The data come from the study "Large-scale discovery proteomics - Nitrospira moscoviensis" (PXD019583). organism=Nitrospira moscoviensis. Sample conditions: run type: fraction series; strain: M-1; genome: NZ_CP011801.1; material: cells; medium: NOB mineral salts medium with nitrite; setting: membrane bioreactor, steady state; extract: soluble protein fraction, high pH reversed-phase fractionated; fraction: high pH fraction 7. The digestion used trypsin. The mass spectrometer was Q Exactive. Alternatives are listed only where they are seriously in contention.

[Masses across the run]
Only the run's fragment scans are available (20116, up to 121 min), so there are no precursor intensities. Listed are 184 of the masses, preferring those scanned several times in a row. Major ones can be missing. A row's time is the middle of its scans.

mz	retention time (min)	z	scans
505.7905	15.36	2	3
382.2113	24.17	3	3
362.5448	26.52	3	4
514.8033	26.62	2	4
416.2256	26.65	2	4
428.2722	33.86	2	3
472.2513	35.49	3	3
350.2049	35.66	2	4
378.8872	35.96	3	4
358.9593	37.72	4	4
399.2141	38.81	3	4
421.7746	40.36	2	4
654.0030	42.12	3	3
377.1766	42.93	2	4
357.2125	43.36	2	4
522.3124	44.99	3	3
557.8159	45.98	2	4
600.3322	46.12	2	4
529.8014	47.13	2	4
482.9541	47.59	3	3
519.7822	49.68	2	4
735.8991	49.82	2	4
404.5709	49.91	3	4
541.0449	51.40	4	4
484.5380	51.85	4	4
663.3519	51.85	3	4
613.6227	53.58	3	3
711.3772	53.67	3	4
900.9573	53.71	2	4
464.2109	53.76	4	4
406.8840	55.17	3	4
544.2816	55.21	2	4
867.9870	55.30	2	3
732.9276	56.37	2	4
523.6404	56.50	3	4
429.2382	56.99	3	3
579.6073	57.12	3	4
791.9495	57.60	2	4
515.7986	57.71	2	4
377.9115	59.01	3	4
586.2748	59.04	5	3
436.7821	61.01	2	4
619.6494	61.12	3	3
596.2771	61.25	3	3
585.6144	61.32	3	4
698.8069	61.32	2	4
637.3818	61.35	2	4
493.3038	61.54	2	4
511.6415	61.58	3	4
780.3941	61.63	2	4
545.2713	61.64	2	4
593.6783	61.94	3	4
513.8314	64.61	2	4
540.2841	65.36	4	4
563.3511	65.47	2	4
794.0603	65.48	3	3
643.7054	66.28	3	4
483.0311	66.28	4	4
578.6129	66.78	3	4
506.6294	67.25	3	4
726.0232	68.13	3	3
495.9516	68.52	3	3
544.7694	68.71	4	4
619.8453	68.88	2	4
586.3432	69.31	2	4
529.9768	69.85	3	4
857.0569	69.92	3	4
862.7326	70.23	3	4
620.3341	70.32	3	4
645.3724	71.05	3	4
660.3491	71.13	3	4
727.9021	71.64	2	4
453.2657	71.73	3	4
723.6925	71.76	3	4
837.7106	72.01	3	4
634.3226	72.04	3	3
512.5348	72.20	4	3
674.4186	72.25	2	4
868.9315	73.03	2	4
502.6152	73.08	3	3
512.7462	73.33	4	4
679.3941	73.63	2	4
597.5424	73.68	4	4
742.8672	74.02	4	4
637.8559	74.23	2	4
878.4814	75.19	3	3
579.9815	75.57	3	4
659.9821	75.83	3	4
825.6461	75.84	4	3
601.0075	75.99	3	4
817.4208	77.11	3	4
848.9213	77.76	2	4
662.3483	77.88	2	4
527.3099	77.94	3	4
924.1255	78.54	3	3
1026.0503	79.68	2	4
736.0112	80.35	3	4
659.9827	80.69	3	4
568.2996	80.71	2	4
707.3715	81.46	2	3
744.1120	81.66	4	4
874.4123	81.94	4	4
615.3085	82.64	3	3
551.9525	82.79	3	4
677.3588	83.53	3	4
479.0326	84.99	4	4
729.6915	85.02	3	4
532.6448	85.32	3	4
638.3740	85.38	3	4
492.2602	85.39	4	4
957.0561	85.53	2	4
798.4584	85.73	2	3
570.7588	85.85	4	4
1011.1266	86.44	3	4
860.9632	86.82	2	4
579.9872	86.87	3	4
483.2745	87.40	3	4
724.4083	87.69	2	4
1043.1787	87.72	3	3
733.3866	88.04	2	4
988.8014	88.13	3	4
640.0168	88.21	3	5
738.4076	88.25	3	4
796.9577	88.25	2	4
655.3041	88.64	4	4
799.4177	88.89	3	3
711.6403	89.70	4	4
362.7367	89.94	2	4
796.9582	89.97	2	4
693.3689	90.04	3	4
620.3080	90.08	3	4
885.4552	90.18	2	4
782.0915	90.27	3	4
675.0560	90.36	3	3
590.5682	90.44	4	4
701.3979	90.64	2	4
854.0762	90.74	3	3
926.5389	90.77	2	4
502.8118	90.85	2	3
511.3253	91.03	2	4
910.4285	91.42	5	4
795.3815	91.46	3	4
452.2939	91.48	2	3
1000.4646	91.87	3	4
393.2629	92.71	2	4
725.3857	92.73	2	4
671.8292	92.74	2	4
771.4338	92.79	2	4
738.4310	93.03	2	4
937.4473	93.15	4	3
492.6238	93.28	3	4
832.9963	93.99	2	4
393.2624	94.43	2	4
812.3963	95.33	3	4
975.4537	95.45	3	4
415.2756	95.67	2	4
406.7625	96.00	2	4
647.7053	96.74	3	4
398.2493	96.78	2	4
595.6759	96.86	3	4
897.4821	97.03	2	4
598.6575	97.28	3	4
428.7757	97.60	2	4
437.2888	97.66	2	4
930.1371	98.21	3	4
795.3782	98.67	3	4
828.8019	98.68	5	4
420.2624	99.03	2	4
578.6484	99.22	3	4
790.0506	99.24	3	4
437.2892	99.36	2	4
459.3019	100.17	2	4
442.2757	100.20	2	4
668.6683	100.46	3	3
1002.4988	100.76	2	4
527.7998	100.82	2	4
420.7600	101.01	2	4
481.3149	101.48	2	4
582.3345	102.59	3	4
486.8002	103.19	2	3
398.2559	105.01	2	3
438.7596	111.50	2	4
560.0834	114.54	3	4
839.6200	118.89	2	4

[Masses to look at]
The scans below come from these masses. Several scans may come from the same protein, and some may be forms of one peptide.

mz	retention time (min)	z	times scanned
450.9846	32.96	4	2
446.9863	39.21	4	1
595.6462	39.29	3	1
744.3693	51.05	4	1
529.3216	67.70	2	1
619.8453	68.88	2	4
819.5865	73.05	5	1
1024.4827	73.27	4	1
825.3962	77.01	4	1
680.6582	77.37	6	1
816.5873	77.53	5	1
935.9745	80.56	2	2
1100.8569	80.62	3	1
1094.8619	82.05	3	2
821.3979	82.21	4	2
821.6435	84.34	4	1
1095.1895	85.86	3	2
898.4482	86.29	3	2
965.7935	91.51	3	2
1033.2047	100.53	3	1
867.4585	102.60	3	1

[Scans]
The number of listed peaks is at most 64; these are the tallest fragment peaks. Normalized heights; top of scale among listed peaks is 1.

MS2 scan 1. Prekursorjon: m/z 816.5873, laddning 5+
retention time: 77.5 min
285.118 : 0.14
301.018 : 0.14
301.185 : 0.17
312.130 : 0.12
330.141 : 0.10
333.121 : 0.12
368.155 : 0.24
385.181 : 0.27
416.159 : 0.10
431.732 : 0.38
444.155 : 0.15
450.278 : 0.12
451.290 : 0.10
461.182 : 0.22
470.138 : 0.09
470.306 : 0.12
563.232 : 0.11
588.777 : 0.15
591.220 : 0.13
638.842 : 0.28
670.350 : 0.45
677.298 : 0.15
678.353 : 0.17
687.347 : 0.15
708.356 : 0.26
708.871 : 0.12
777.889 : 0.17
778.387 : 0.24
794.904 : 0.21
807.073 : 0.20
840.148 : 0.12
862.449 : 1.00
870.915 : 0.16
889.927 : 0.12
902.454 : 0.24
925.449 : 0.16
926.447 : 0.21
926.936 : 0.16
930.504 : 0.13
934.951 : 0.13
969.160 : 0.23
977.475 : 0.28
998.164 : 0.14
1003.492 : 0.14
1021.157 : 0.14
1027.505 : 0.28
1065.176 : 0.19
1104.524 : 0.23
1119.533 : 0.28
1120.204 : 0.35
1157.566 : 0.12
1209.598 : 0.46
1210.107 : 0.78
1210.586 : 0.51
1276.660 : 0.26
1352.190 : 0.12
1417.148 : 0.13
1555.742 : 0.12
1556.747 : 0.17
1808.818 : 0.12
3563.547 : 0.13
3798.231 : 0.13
Candidate: GASNMFLYDSSAETGKPLTTHQWYDGTQKPWEFKR with an M+2 precursor
Estimated probability: 0.90
Protein: Exo-alpha-sialidase (NITMOv2_0447, A0A0K2G7E8)
Ions assigned: y3+ (450.278); y6+ (862.449); y6++ (431.732); y10+ (1276.660); y10++ (638.842); y12++ (777.889); y13++ (870.915); y14++ (934.951); y15++ (1003.492); y17++ (1104.524); y19++ (1209.598); y27+++ (1065.176); y28+++ (1119.533); b4+ (330.141); b5+ (461.182); y11-H2O++ (687.347); b4-H2O+ (312.130); b5-NH3+ (444.155); b6-NH3+ (591.220); b18-H2O++ (926.447); b18-NH3++ (926.936); int(SNM) (333.121); int(PLTTHQ) (678.353); y12++ isotope (778.387); y19++ isotope (1210.107)

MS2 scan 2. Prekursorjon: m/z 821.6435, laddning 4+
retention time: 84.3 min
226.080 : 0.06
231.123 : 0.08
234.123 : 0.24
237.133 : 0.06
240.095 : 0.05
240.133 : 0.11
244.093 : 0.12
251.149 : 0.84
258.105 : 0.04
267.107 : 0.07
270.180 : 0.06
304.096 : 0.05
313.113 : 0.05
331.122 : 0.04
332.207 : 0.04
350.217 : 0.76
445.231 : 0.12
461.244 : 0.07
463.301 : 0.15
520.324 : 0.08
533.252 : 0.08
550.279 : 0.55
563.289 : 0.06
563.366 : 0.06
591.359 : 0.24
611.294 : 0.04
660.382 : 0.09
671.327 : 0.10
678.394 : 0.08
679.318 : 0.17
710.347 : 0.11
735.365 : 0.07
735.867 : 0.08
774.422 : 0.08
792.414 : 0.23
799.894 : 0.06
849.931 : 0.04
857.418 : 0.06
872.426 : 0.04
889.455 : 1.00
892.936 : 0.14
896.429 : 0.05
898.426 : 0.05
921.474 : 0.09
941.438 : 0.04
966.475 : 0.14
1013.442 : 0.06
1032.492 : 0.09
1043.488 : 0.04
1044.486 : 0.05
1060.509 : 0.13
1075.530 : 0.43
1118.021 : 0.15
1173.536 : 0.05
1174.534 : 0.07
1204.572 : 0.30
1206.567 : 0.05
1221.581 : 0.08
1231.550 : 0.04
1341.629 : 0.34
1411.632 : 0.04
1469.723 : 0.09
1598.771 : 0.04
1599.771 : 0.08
Candidate: IHVIGASNEQN(deam)GMFSVEKHEWPIEPFMR
Estimated probability: 0.98
Protein: Plastocyanin-like domain-containing protein (NITMOv2_3660, A0A0K2GHG0)
Ions assigned: y4+ (550.279); y5+ (679.318); y6+ (792.414); y7+ (889.455); y7++ (445.231); y8+ (1075.530); y9+ (1204.572); y10+ (1341.629); y10++ (671.327); y11+ (1469.723); y11++ (735.365); y12+ (1598.771); y12++ (799.894); y14++ (892.936); y15++ (966.475); y17++ (1060.509); y18++ (1118.021); b2+ (251.149); b3+ (350.217); b4+ (463.301); b5+ (520.324); b6+ (591.359); b7+ (678.394); b9+ (921.474); b9++ (461.244); b12+ (1221.581); b12++ (611.294); y4-NH3+ (533.252); y7-NH3+ (872.426); y19-NH3++ (1173.536); b3-H2O+ (332.207); b7-H2O+ (660.382); b8-H2O+ (774.422); b10-NH3+ (1032.492); a6+ (563.366); int(NE-H2O) (226.080); int(HV) (237.133); int(EQ-H2O) (240.095); int(NE) (244.093); int(EQ) (258.105); int(HE) (267.107); int(VIG) (270.180); int(N(deam)GM) (304.096); int(SNE-H2O) (313.113); int(SNE) (331.122); y11++ isotope (735.867); y12+ isotope (1599.771)

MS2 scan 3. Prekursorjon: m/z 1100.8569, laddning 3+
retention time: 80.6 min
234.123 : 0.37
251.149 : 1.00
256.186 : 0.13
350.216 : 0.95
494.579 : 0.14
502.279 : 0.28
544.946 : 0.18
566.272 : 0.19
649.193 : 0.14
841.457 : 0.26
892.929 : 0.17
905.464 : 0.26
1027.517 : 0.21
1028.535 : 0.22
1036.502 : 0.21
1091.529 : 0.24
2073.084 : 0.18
Candidate: IHVIGASNEQN(deam)GMFSVEKHEWPIEPFM(ox)R with an M+1 precursor
Estimated probability: 0.40
Competing matches: IHVIGASNEQNGMFSVEKHEWPIEPFM(ox)R with an M+2 precursor (0.10); IHVIGASN(deam)EQNGMFSVEKHEWPIEPFM(ox)R with an M+1 precursor (0.10)
The 1 Da shift has two readings: isotope or deamidation.
Protein: Plastocyanin-like domain-containing protein (NITMOv2_3660, A0A0K2GHG0), if the peptide is right
Ions assigned for the leading candidate: y4+ (566.272); y8+ (1091.529); b2+ (251.149); b3+ (350.216); y7-CH4SO+ (841.457)

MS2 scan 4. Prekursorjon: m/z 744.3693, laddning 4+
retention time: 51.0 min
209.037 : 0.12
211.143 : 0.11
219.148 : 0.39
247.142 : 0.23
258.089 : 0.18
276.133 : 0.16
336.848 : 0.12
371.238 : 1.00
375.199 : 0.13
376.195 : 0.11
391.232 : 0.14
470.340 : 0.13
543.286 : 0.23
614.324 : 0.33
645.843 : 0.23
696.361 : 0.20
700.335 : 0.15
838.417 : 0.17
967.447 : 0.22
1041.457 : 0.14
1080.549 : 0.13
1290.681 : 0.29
Candidate: VFQPC(cam)KADKPEDPATPIIESHAGDPVR
Estimated probability: 0.90
Protein: Plastocyanin-like domain-containing protein (NITMOv2_3660, A0A0K2GHG0)
Ions assigned: y3+ (371.238); y5+ (543.286); y6+ (614.324); y7++ (376.195); y8+ (838.417); y9+ (967.447); y10+ (1080.549); y12+ (1290.681); y12++ (645.843); y13++ (696.361); b2+ (247.142); b3+ (375.199); a2+ (219.148); int(PI) (211.143); int(PC(cam)) (258.089); int(FQ) (276.133)

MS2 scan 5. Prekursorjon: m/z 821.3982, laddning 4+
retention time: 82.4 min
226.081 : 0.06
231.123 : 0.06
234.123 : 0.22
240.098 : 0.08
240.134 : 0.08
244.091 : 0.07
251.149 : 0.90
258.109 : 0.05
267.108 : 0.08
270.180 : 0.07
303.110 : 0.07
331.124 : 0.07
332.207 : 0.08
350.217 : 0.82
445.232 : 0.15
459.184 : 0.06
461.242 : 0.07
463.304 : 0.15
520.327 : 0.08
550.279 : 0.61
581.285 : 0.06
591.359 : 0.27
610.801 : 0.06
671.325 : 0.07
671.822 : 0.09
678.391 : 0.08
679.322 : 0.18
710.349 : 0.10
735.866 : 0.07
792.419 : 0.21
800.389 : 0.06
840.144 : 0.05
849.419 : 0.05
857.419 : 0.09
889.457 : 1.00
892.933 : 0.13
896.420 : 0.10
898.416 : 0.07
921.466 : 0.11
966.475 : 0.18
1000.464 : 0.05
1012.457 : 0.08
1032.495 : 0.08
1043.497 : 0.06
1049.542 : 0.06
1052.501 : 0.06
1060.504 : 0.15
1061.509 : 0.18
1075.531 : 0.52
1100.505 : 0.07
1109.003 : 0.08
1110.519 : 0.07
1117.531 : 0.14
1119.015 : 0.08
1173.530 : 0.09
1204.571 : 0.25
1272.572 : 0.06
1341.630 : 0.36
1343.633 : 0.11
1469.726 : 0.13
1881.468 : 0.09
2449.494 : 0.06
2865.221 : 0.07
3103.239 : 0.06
Compared with scan 2, the neutral mass is about 0.98 Da lighter. Recurring here: that scan's y8+, y9+, y10+, y10++, y11+, y14++, y15++ and y17++. Shifted by that mass, divided by the ion's charge: scan 2's b12++ to 610.801, y18++ to 1117.531.
Candidate: IHVIGASNEQNGMFSVEKHEWPIEPFMR
Estimated probability: 0.99
Protein: Plastocyanin-like domain-containing protein (NITMOv2_3660, A0A0K2GHG0)
Ions assigned: y4+ (550.279); y5+ (679.322); y6+ (792.419); y7+ (889.457); y7++ (445.232); y8+ (1075.531); y9+ (1204.571); y10+ (1341.630); y10++ (671.325); y11+ (1469.726); y13++ (849.419); y14++ (892.933); y15++ (966.475); y17++ (1060.504); y18++ (1117.531); b2+ (251.149); b3+ (350.217); b4+ (463.304); b5+ (520.327); b6+ (591.359); b7+ (678.391); b9+ (921.466); b9++ (461.242); b10+ (1049.542); b12++ (610.801); y18-NH3++ (1109.003); b3-H2O+ (332.207); b10-NH3+ (1032.495); b17-H2O++ (898.416); int(NE-H2O) (226.081); int(EQ-H2O) (240.098); int(NE) (244.091); int(EQ) (258.109); int(HE) (267.108); int(VIG) (270.180); int(NGM) (303.110); int(SNE) (331.124); int(SNEQ) (459.184); int(KHEW) (581.285); y10++ isotope (671.822)

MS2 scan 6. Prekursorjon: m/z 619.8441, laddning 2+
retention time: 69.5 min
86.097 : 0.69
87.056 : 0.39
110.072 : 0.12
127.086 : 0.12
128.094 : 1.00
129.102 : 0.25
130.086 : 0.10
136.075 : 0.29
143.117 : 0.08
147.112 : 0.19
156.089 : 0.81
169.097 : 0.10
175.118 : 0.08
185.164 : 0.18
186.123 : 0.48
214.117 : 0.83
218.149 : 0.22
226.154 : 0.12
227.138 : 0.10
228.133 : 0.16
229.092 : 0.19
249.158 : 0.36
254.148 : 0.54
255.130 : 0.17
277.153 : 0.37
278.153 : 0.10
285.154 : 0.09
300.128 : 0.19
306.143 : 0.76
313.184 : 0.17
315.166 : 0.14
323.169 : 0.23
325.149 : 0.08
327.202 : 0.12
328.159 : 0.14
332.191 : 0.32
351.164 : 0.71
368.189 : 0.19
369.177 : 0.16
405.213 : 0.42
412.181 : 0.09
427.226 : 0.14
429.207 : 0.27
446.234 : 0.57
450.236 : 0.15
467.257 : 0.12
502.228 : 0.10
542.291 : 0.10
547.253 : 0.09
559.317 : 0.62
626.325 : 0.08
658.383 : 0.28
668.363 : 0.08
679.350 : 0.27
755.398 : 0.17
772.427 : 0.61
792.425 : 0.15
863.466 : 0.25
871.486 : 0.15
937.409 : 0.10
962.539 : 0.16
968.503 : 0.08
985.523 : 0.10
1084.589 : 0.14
Candidate: IYVAISAAGAFR
Estimated probability: 0.90
Protein: Exo-alpha-sialidase (NITMOv2_0447, A0A0K2G7E8)
Ions assigned: y1+ (175.118); y7+ (679.350); y9+ (863.466); y10+ (962.539); b2+ (277.153); a2+ (249.158); immonium L/I (86.097); immonium Y (136.075)

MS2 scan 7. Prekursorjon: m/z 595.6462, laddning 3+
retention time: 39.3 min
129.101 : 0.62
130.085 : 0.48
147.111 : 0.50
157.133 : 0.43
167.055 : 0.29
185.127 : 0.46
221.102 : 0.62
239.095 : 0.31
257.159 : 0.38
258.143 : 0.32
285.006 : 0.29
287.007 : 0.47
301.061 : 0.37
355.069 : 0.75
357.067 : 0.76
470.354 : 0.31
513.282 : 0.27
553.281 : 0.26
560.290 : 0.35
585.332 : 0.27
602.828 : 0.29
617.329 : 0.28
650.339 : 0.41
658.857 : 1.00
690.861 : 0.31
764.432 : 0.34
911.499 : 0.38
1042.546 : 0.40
Candidate: IAM(ox)HPSRPNVLFMQK
Estimated probability: 0.90
Protein: Exo-alpha-sialidase (NITMOv2_0447, A0A0K2G7E8)
Ions assigned: y1+ (147.111); y4+ (553.281); y11++ (658.857); b2+ (185.127); b10++ (560.290); y1-H2O+ (129.101); y1-NH3+ (130.085); y2-H2O+ (257.159); y2-NH3+ (258.143); y11-NH3++ (650.339); a2+ (157.133)

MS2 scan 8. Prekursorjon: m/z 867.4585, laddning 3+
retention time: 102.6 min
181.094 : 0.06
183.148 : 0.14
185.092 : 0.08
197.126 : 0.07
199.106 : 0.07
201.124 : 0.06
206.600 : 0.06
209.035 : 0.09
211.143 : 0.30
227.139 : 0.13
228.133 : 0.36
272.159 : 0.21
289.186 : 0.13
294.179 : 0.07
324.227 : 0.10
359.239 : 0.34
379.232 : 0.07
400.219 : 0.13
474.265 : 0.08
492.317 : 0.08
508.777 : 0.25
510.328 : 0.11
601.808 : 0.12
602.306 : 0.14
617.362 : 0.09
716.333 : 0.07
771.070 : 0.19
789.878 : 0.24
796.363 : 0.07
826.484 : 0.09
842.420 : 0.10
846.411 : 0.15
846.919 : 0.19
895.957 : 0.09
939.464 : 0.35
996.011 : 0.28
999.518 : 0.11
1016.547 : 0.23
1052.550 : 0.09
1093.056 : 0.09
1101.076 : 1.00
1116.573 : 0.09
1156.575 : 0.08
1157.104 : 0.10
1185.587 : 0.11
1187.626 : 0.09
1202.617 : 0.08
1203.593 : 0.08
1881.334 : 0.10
Candidate: TAVQPLLSVLFNDADSAVREDAIR
Estimated probability: 0.99
Protein: HEAT repeat domain-containing protein (NITMOv2_4498, A0A0K2GJS3)
Ions assigned: y3+ (359.239); y4+ (474.265); y9+ (1016.547); y9++ (508.777); y11+ (1202.617); y11++ (601.808); y13++ (716.333); y14++ (789.878); y15++ (846.411); y16++ (895.957); y17++ (939.464); y18++ (996.011); y19++ (1052.550); y20++ (1101.076); b3+ (272.159); b4+ (400.219); y11-NH3+ (1185.587); int(PL-CO) (183.148); int(LS) (201.124); int(PL) (211.143); int(VQ) (228.133); int(PLL) (324.227); int(PLLSV) (510.328); y11++ isotope (602.306); y15++ isotope (846.919)

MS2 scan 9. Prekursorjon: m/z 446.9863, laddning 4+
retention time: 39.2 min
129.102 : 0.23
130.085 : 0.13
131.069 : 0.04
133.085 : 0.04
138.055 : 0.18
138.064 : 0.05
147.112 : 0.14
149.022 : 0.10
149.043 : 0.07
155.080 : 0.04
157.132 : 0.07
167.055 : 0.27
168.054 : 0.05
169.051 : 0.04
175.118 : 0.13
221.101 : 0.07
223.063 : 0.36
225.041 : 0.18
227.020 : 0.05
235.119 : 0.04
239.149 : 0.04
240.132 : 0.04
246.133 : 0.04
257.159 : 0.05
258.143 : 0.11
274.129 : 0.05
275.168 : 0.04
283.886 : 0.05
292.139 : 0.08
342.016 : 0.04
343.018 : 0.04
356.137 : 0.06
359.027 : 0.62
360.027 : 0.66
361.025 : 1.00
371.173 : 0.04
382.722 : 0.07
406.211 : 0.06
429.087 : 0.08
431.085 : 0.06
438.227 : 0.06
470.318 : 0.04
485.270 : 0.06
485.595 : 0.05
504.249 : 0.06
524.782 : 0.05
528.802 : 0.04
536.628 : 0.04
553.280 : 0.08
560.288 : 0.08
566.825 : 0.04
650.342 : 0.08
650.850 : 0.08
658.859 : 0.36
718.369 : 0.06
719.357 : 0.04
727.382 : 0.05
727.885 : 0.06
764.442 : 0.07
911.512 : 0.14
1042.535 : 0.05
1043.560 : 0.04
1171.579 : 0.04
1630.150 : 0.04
The same neutral mass as scan 7, in a different charge state and at about the same time. Recurring here: scan 7's b10++, y1+, y4+ and y11++.
Candidate: IAM(ox)HPSRPNVLFMQK
Estimated probability: 0.99
Protein: Exo-alpha-sialidase (NITMOv2_0447, A0A0K2G7E8)
Ions assigned: y1+ (147.112); y2+ (275.168); y3+ (406.211); y4+ (553.280); y9++ (566.825); y11++ (658.859); y12++ (727.382); y12+++ (485.270); b4++ (235.119); b10++ (560.288); y1-H2O+ (129.102); y1-NH3+ (130.085); y2-H2O+ (257.159); y2-NH3+ (258.143); y11-NH3++ (650.342); a2+ (157.132); y12++ isotope (727.885)

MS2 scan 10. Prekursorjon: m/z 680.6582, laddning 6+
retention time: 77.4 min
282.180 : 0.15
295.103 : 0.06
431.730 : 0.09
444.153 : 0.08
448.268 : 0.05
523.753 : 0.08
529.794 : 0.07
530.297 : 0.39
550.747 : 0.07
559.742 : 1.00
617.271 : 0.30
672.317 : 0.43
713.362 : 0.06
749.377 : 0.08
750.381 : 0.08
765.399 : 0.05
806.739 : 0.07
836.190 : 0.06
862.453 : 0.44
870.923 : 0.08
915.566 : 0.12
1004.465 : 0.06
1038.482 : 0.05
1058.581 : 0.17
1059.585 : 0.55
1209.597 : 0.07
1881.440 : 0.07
Candidate: GASNMFLYDSSAETGKPLTTHQWYDGTQKPWEFKR with an M+2 precursor
Estimated probability: 0.55
Protein: Exo-alpha-sialidase (NITMOv2_0447, A0A0K2G7E8), if the peptide is right
Ions assigned: y5+ (765.399); y6+ (862.453); y6++ (431.730); y13++ (870.923); y19++ (1209.597); y19+++ (806.739); b5-NH3+ (444.153)

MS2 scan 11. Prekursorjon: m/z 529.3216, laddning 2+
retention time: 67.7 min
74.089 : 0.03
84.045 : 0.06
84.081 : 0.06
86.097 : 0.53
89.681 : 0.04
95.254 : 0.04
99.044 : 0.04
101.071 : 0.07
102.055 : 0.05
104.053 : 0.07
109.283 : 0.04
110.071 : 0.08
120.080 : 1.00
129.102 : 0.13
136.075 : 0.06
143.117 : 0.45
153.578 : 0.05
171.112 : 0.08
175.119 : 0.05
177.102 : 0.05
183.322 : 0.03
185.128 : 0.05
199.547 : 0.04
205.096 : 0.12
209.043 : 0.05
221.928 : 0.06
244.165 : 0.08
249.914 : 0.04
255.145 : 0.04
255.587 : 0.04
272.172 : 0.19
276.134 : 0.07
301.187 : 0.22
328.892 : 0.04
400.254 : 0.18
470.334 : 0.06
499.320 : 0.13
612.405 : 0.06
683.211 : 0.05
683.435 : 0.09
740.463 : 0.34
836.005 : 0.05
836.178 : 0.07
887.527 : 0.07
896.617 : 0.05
Candidate: GLFGAIVVGPK
Estimated probability: 0.99
Protein: Plastocyanin-like domain-containing protein (NITMOv2_3660, A0A0K2GHG0)
Ions assigned: y2+ (244.165); y3+ (301.187); y4+ (400.254); y5+ (499.320); y6+ (612.405); y7+ (683.435); y8+ (740.463); y9+ (887.527); b2+ (171.112); y1-H2O+ (129.102); a2+ (143.117); int(FG-CO) (177.102); int(AI) (185.128); int(FG) (205.096); int(FGA) (276.134); immonium K-NH3 (84.081); immonium L/I (86.097); immonium F (120.080)

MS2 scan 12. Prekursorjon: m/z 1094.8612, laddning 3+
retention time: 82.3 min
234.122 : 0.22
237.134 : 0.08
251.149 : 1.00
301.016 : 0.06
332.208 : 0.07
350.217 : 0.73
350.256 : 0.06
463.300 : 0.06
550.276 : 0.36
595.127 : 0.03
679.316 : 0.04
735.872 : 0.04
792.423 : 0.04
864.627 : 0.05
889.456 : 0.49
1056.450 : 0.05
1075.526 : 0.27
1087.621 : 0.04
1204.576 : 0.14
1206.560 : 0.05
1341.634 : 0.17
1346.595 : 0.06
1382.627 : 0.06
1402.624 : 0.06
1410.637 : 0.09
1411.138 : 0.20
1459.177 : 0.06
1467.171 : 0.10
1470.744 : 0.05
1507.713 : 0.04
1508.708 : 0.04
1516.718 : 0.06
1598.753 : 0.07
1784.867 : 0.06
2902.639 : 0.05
Same neutral mass as scan 5, at another charge and at about the same time. The peaks in common include that scan's b3+, b4+, y4+, y5+, y7+, y8+, y9+ and y10+.
Candidate: IHVIGASNEQNGMFSVEKHEWPIEPFMR
Estimated probability: 0.90
Protein: Plastocyanin-like domain-containing protein (NITMOv2_3660, A0A0K2GHG0)
Ions assigned: y4+ (550.276); y5+ (679.316); y7+ (889.456); y8+ (1075.526); y9+ (1204.576); y10+ (1341.634); y12+ (1598.753); y14+ (1784.867); y22++ (1346.595); y24++ (1410.637); y25++ (1467.171); y26++ (1516.718); b2+ (251.149); b3+ (350.217); b4+ (463.300); b8+ (792.423); y26-H2O++ (1507.713); b3-H2O+ (332.208); int(HV) (237.134); y24++ isotope (1411.138)

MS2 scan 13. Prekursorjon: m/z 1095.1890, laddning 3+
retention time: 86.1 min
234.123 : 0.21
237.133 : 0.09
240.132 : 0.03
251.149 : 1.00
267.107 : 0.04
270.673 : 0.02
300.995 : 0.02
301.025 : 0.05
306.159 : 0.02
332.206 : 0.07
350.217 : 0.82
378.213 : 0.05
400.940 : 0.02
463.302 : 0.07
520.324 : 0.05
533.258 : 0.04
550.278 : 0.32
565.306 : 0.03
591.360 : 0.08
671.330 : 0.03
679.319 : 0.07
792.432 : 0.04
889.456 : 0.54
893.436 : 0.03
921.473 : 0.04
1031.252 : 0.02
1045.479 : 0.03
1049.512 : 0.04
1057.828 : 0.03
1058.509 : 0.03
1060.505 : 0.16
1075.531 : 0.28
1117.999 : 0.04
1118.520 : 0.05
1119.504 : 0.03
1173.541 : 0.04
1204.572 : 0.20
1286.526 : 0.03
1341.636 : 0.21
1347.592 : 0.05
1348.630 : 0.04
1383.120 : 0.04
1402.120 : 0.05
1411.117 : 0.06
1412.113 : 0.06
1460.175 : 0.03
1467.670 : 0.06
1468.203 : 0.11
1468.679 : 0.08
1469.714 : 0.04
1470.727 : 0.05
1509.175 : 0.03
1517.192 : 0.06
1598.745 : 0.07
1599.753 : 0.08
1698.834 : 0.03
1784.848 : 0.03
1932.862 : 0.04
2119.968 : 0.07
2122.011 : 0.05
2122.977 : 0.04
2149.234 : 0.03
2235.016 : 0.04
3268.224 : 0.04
The same neutral mass as scan 2, at another charge, but 2 min later. The peaks in common include scan 2's y8+, y9+, y10+, y10++, y11+, y12+, y17++ and y18++.
Candidate: IHVIGASNEQN(deam)GMFSVEKHEWPIEPFMR
Estimated probability: 0.95
Protein: Plastocyanin-like domain-containing protein (NITMOv2_3660, A0A0K2GHG0)
Ions assigned: y2+ (306.159); y4+ (550.278); y5+ (679.319); y7+ (889.456); y8+ (1075.531); y9+ (1204.572); y10+ (1341.636); y10++ (671.330); y11+ (1469.714); y12+ (1598.745); y14+ (1784.848); y17+ (2119.968); y17++ (1060.505); y18+ (2235.016); y18++ (1117.999); y24++ (1411.117); y25++ (1467.670); y26++ (1517.192); b2+ (251.149); b3+ (350.217); b4+ (463.302); b5+ (520.324); b6+ (591.360); b8+ (792.432); b9+ (921.473); y4-NH3+ (533.258); y8-NH3+ (1058.509); y19-NH3++ (1173.541); y24-H2O++ (1402.120); b3-H2O+ (332.206); int(HV) (237.133); int(HE) (267.107); y11+ isotope (1470.727); y12+ isotope (1599.753)

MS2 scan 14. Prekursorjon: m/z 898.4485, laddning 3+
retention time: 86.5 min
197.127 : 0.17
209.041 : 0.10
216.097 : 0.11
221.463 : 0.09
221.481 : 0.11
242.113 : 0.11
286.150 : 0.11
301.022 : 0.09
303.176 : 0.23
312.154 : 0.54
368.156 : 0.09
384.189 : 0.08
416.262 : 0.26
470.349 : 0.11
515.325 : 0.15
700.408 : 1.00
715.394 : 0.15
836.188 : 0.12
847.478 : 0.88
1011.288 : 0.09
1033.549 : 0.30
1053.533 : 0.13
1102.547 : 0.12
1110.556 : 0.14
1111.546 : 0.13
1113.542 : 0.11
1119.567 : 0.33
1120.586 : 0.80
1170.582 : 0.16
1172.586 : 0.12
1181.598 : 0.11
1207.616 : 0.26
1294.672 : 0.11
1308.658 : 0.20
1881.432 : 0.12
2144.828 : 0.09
Candidate: GSPVDPNRLYASQTSSWFGQVIQR
Estimated probability: 0.99
Protein: Exo-alpha-sialidase (NITMOv2_0447, A0A0K2G7E8)
Ions assigned: y2+ (303.176); y3+ (416.262); y4+ (515.325); y6+ (700.408); y7+ (847.478); y8+ (1033.549); y9+ (1120.586); y10+ (1207.616); y11+ (1308.658); y19++ (1119.567); b3+ (242.113); b11+ (1170.582); y2-NH3+ (286.150); y19-H2O++ (1110.556); int(PV) (197.127); int(SQ) (216.097); int(PVD) (312.154)

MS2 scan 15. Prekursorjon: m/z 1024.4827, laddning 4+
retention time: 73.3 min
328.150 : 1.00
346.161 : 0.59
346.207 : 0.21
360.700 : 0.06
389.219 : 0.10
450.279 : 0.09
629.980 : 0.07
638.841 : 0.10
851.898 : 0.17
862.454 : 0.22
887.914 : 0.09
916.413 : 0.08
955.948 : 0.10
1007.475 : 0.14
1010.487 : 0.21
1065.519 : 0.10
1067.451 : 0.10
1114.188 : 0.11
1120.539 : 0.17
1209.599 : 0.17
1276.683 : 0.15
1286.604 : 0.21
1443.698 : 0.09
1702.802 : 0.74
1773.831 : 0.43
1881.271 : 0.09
Candidate: GASNM(ox)FLYDSSAETGKPLTTHQWYDGTQKPWEFKR with an M+2 precursor
Estimated probability: 0.55
Protein: Exo-alpha-sialidase (NITMOv2_0447, A0A0K2G7E8), if the peptide is right
Ions assigned: y3+ (450.279); y6+ (862.454); y10+ (1276.683); y10++ (638.841); y19++ (1209.599)

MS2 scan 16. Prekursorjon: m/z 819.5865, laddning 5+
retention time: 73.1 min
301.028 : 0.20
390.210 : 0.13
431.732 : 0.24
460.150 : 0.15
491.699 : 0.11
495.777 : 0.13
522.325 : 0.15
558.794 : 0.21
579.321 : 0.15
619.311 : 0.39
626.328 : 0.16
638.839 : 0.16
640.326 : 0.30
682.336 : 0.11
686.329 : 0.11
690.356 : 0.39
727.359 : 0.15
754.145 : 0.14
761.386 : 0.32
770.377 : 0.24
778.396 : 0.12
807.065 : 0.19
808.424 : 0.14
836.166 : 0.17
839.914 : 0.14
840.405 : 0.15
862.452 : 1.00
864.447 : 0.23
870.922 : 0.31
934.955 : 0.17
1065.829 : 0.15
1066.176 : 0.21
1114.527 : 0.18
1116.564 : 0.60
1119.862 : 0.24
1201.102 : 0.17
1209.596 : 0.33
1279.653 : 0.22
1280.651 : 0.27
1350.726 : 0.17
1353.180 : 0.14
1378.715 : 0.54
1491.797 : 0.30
Candidate: GASNM(ox)FLYDSSAETGKPLTTHQWYDGTQKPWEFKR with an M+1 precursor
Estimated probability: 0.55
Protein: Exo-alpha-sialidase (NITMOv2_0447, A0A0K2G7E8), if the peptide is right
Ions assigned: y4+ (579.321); y6+ (862.452); y6++ (431.732); y7++ (495.777); y10++ (638.839); y13++ (870.922); y14++ (934.955); y19++ (1209.596); b5-NH3+ (460.150)

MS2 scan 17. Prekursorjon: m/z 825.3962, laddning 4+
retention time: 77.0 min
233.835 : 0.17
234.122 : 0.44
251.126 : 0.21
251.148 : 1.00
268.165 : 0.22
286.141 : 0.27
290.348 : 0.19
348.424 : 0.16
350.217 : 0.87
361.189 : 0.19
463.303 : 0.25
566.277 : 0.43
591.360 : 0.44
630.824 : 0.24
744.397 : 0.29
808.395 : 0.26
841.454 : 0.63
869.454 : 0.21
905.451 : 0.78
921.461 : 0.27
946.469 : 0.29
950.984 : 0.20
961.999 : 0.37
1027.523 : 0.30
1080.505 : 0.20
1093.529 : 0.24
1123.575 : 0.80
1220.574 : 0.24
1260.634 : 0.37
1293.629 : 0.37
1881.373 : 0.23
Relative to scan 5, this peptide measures about 15.99 Da heavier. The peaks in common include that scan's b2+, b3+, b4+, b6+ and b9+. Moved by the same mass: that scan's y4+ to 566.277, y6+ to 808.395, y7+ to 905.451, y9+ to 1220.574.
Candidate: IHVIGASNEQNGMFSVEKHEWPIEPFM(ox)R
Estimated probability: 0.90
Protein: Plastocyanin-like domain-containing protein (NITMOv2_3660, A0A0K2GHG0)
Ions assigned: y4+ (566.277); y6+ (808.395); y7+ (905.451); y9+ (1220.574); b2+ (251.148); b3+ (350.217); b4+ (463.303); b6+ (591.360); b9+ (921.461); y6-CH4SO+ (744.397); y7-CH4SO+ (841.454); b23-H2O++ (1293.629)

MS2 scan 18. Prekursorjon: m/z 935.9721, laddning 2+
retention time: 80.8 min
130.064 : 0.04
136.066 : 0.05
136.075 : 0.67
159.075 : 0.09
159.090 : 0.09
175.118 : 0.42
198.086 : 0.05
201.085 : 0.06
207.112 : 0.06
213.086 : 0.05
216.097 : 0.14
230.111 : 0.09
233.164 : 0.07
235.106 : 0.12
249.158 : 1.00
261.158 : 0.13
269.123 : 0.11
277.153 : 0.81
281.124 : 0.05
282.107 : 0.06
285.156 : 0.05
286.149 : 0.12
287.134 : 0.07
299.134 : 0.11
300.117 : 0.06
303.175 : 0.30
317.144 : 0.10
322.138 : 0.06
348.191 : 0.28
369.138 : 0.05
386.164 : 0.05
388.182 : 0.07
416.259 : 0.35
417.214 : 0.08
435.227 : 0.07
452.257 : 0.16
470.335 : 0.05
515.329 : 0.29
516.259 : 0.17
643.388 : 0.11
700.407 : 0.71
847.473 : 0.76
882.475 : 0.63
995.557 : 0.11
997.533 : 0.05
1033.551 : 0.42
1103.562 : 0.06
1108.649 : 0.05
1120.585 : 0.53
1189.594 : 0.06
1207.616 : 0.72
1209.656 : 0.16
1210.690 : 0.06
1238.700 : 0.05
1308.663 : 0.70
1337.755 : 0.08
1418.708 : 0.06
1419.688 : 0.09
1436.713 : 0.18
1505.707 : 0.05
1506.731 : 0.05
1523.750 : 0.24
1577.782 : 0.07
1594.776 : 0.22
Against scan 14, this peptide measures about 822.39 Da lighter. The peaks in common include that scan's y3+, y4+, y6+, y7+, y8+, y9+, y10+ and y11+. Moved by the same mass: scan 14's b11+ to 348.191 (b3+ here).
Candidate: LYASQTSSWFGQVIQR
Estimated probability: 0.99
Protein: Exo-alpha-sialidase (NITMOv2_0447, A0A0K2G7E8)
Ions assigned: y1+ (175.118); y2+ (303.175); y3+ (416.259); y4+ (515.329); y5+ (643.388); y6+ (700.407); y7+ (847.473); y8+ (1033.551); y9+ (1120.585); y10+ (1207.616); y11+ (1308.663); y12+ (1436.713); y13+ (1523.750); y14+ (1594.776); b2+ (277.153); b3+ (348.191); b4+ (435.227); y2-NH3+ (286.149); y9-NH3+ (1103.562); y10-H2O+ (1189.594); y12-H2O+ (1418.708); y12-NH3+ (1419.688); y13-NH3+ (1506.731); y14-NH3+ (1577.782); b4-H2O+ (417.214); a2+ (249.158); int(AS) (159.075); int(SQ-H2O) (198.086); int(YA-CO) (207.112); int(SQ) (216.097); int(QT) (230.111); int(YA) (235.106); int(ASQ-H2O) (269.123); int(GQV) (285.156); int(ASQ) (287.134); int(SQT-H2O) (299.134); int(SQT) (317.144); int(YAS) (322.138); int(ASQT) (388.182); immonium Y (136.075); immonium W (159.090)
Apparently also in the isolation window: LFAEAQTLIPGGVNSPVR [z=2] - b2+ (261.158); y9+ (882.475); y10+ (995.557); y11+ (1108.649); y13+ (1337.755)

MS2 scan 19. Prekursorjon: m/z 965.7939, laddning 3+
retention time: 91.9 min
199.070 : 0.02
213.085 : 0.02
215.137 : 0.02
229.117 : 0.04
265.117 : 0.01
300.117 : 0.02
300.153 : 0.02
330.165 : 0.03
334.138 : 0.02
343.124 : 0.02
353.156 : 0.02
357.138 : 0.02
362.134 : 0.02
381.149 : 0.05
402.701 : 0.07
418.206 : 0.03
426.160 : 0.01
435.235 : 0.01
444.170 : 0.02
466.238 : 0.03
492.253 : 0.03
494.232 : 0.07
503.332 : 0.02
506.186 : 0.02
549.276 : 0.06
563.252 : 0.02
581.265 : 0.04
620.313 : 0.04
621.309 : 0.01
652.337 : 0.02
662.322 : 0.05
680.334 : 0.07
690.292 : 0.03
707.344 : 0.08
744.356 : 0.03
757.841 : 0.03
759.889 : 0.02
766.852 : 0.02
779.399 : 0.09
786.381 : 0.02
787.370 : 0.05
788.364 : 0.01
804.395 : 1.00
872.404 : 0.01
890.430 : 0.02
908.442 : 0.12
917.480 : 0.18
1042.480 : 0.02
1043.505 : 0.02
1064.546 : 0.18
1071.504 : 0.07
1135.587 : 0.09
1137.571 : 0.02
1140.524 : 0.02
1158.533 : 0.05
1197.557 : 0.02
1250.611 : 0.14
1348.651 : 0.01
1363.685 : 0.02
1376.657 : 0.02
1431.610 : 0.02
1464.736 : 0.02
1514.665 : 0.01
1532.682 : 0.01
Candidate: GADHISVVEYSGSETLDAFIPSAGGPYR
Estimated probability: 0.99
Protein: Plastocyanin-like domain-containing protein (NITMOv2_3660, A0A0K2GHG0)
Ions assigned: y3+ (435.235); y4+ (492.253); y5+ (549.276); y6+ (620.313); y7+ (707.344); y8+ (804.395); y8++ (402.701); y9+ (917.480); y10+ (1064.546); y11+ (1135.587); y12+ (1250.611); y13+ (1363.685); y14+ (1464.736); b4+ (381.149); b5+ (494.232); b6+ (581.265); b7+ (680.334); b8+ (779.399); b9+ (908.442); b10+ (1071.504); b11+ (1158.533); b15+ (1532.682); b15++ (766.852); y3-NH3+ (418.206); y8-H2O+ (786.381); y8-NH3+ (787.370); b6-H2O+ (563.252); b7-H2O+ (662.322); b9-H2O+ (890.430); b11-H2O+ (1140.524); b12-H2O+ (1197.557); b15-H2O+ (1514.665); b15-H2O++ (757.841); a4+ (353.156); a5+ (466.238); a7+ (652.337); a10+ (1043.505); int(TL) (215.137); int(VE) (229.117); int(LDA) (300.153); int(TLD) (330.165); int(DAF) (334.138)

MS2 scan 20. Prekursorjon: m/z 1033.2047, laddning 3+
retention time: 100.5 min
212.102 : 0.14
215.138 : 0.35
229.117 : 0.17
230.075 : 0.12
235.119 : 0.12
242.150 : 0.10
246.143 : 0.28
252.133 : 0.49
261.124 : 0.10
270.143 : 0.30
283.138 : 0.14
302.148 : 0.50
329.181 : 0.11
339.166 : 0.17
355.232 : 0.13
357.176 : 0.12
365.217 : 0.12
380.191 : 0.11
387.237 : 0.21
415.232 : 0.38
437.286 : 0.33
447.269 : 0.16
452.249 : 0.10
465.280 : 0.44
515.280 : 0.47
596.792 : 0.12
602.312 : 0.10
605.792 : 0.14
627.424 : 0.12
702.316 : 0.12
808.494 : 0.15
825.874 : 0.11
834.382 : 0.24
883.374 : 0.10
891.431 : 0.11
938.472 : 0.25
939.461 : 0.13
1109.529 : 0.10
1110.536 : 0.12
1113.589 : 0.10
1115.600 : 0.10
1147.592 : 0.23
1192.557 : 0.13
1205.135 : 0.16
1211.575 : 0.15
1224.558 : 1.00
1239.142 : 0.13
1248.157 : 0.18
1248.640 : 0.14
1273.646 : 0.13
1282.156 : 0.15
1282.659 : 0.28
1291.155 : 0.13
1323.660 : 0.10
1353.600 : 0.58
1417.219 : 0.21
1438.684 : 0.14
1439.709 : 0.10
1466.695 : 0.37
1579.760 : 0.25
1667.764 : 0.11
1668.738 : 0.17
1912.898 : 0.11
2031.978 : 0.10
Candidate: no reliable match

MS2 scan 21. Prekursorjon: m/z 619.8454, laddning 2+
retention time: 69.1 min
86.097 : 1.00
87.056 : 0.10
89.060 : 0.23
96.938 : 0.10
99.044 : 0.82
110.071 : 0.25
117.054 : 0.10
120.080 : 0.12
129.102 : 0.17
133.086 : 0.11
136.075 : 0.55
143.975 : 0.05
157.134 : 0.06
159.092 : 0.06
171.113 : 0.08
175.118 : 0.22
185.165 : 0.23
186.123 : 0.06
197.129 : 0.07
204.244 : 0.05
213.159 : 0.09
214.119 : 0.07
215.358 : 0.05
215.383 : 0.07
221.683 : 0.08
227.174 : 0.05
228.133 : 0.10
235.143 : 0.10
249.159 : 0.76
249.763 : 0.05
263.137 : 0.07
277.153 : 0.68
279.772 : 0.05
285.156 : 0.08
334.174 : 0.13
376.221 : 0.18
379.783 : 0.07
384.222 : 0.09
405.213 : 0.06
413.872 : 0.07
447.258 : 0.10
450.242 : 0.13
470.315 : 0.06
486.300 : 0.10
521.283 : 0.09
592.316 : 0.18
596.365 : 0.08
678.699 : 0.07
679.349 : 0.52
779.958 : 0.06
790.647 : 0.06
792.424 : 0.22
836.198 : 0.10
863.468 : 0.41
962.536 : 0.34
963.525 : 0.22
The same precursor as scan 6 and at about the same time. Recurring here: that scan's b2+, y1+, y7+, y9+ and y10+.
Candidate: IYVAISAAGAFR
Estimated probability: 0.99
Protein: Exo-alpha-sialidase (NITMOv2_0447, A0A0K2G7E8)
Ions assigned: y1+ (175.118); y4+ (450.242); y5+ (521.283); y6+ (592.316); y7+ (679.349); y8+ (792.424); y9+ (863.468); y10+ (962.536); b2+ (277.153); b3+ (376.221); b4+ (447.258); a2+ (249.159); int(VA) (171.113); int(YV-CO) (235.143); int(YV) (263.137); int(YVA) (334.174); immonium L/I (86.097); immonium F (120.080); immonium Y (136.075)

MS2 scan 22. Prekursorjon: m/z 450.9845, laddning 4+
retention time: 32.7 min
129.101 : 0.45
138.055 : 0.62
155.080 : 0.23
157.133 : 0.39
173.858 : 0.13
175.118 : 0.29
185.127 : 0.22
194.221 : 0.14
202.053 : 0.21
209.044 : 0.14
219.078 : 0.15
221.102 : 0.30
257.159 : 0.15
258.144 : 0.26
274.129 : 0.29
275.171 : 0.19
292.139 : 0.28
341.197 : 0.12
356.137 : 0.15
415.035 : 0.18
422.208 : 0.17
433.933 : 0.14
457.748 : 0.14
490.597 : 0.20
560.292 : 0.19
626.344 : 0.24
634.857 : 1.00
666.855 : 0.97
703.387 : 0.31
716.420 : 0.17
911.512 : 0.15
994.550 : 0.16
Compared with scan 7, the neutral mass is about 15.99 Da heavier. The peaks in common include scan 7's b2+ and b10++. Shifted by that mass, divided by the ion's charge: scan 7's y11++ to 666.855.
Candidate: IAM(ox)HPSRPNVLFM(ox)QK
Estimated probability: 0.90
Protein: Exo-alpha-sialidase (NITMOv2_0447, A0A0K2G7E8)
Ions assigned: y2+ (275.171); y3+ (422.208); y11++ (666.855); y12+++ (490.597); b2+ (185.127); b10++ (560.292); y1-H2O+ (129.101); y2-H2O+ (257.159); y2-NH3+ (258.144); y11-CH4SO++ (634.857); a2+ (157.133); int(AM(ox)H) (356.137)

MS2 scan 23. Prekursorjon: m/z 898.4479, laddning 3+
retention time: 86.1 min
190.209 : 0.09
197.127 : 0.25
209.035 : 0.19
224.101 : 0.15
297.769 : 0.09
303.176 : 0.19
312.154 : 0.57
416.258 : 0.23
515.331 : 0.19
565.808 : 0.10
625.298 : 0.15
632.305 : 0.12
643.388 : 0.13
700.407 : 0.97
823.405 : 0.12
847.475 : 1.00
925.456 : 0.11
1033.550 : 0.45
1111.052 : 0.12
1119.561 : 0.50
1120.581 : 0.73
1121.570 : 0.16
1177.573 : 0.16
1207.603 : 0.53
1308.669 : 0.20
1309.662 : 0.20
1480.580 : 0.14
Same precursor as scan 14 and at about the same time. The peaks in common include scan 14's y4+, y6+, y7+, y8+, y9+, y10+, y11+ and y19++.
Candidate: GSPVDPNRLYASQTSSWFGQVIQR
Estimated probability: 0.99
Protein: Exo-alpha-sialidase (NITMOv2_0447, A0A0K2G7E8)
Ions assigned: y2+ (303.176); y3+ (416.258); y4+ (515.331); y5+ (643.388); y6+ (700.407); y7+ (847.475); y8+ (1033.550); y9+ (1120.581); y10+ (1207.603); y11+ (1308.669); y19++ (1119.561); b8+ (823.405); y19-NH3++ (1111.052); y23-H2O++ (1309.662); b3-H2O+ (224.101); int(PV) (197.127); int(PVD) (312.154)

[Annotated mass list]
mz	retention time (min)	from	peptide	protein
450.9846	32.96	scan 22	IAM(ox)HPSRPNVLFM(ox)QK	Exo-alpha-sialidase (A0A0K2G7E8)
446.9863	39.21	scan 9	IAM(ox)HPSRPNVLFMQK	Exo-alpha-sialidase (A0A0K2G7E8)
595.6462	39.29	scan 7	IAM(ox)HPSRPNVLFMQK	Exo-alpha-sialidase (A0A0K2G7E8)
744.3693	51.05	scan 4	VFQPC(cam)KADKPEDPATPIIESHAGDPVR	Plastocyanin-like domain-containing protein (A0A0K2GHG0)
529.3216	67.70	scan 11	GLFGAIVVGPK	Plastocyanin-like domain-containing protein (A0A0K2GHG0)
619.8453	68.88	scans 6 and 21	IYVAISAAGAFR	Exo-alpha-sialidase (A0A0K2G7E8)
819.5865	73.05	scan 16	GASNM(ox)FLYDSSAETGKPLTTHQWYDGTQKPWEFKR with an M+1 precursor (uncertain)	Exo-alpha-sialidase (A0A0K2G7E8), if the peptide is right
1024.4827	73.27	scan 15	GASNM(ox)FLYDSSAETGKPLTTHQWYDGTQKPWEFKR with an M+2 precursor (uncertain)	Exo-alpha-sialidase (A0A0K2G7E8), if the peptide is right
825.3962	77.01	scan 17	IHVIGASNEQNGMFSVEKHEWPIEPFM(ox)R	Plastocyanin-like domain-containing protein (A0A0K2GHG0)
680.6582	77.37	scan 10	GASNMFLYDSSAETGKPLTTHQWYDGTQKPWEFKR with an M+2 precursor (uncertain)	Exo-alpha-sialidase (A0A0K2G7E8), if the peptide is right
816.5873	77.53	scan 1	GASNMFLYDSSAETGKPLTTHQWYDGTQKPWEFKR with an M+2 precursor	Exo-alpha-sialidase (A0A0K2G7E8)
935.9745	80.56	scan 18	LYASQTSSWFGQVIQR	Exo-alpha-sialidase (A0A0K2G7E8)
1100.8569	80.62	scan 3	IHVIGASNEQN(deam)GMFSVEKHEWPIEPFM(ox)R with an M+1 precursor (only a guess)	Plastocyanin-like domain-containing protein (A0A0K2GHG0), if the peptide is right
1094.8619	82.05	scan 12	IHVIGASNEQNGMFSVEKHEWPIEPFMR	Plastocyanin-like domain-containing protein (A0A0K2GHG0)
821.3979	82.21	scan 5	IHVIGASNEQNGMFSVEKHEWPIEPFMR	Plastocyanin-like domain-containing protein (A0A0K2GHG0)
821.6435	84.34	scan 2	IHVIGASNEQN(deam)GMFSVEKHEWPIEPFMR	Plastocyanin-like domain-containing protein (A0A0K2GHG0)
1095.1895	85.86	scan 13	IHVIGASNEQN(deam)GMFSVEKHEWPIEPFMR	Plastocyanin-like domain-containing protein (A0A0K2GHG0)
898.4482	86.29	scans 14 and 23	GSPVDPNRLYASQTSSWFGQVIQR	Exo-alpha-sialidase (A0A0K2G7E8)
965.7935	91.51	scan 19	GADHISVVEYSGSETLDAFIPSAGGPYR	Plastocyanin-like domain-containing protein (A0A0K2GHG0)
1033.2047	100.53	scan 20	unknown	-
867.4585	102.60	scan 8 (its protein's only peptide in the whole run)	TAVQPLLSVLFNDADSAVREDAIR	HEAT repeat domain-containing protein (A0A0K2GJS3) (rests on one peptide)

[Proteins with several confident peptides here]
- Scans 1, 6, 7, 9, 14, 18, 21, 22 and 23: 5 peptides of Exo-alpha-sialidase (NITMOv2_0447, A0A0K2G7E8). These scans cover residues 43-66, 93-127, 196-207 and 242-256 of its 393 residues. Scans 10, 15 and 16 may belong here too.
- Scans 2, 4, 5, 11, 12, 13, 17 and 19: 4 peptides of Plastocyanin-like domain-containing protein (NITMOv2_3660, A0A0K2GHG0). These scans cover residues 1373-1383 and 1472-1554 of its 1614 residues. Scan 3 may belong here too.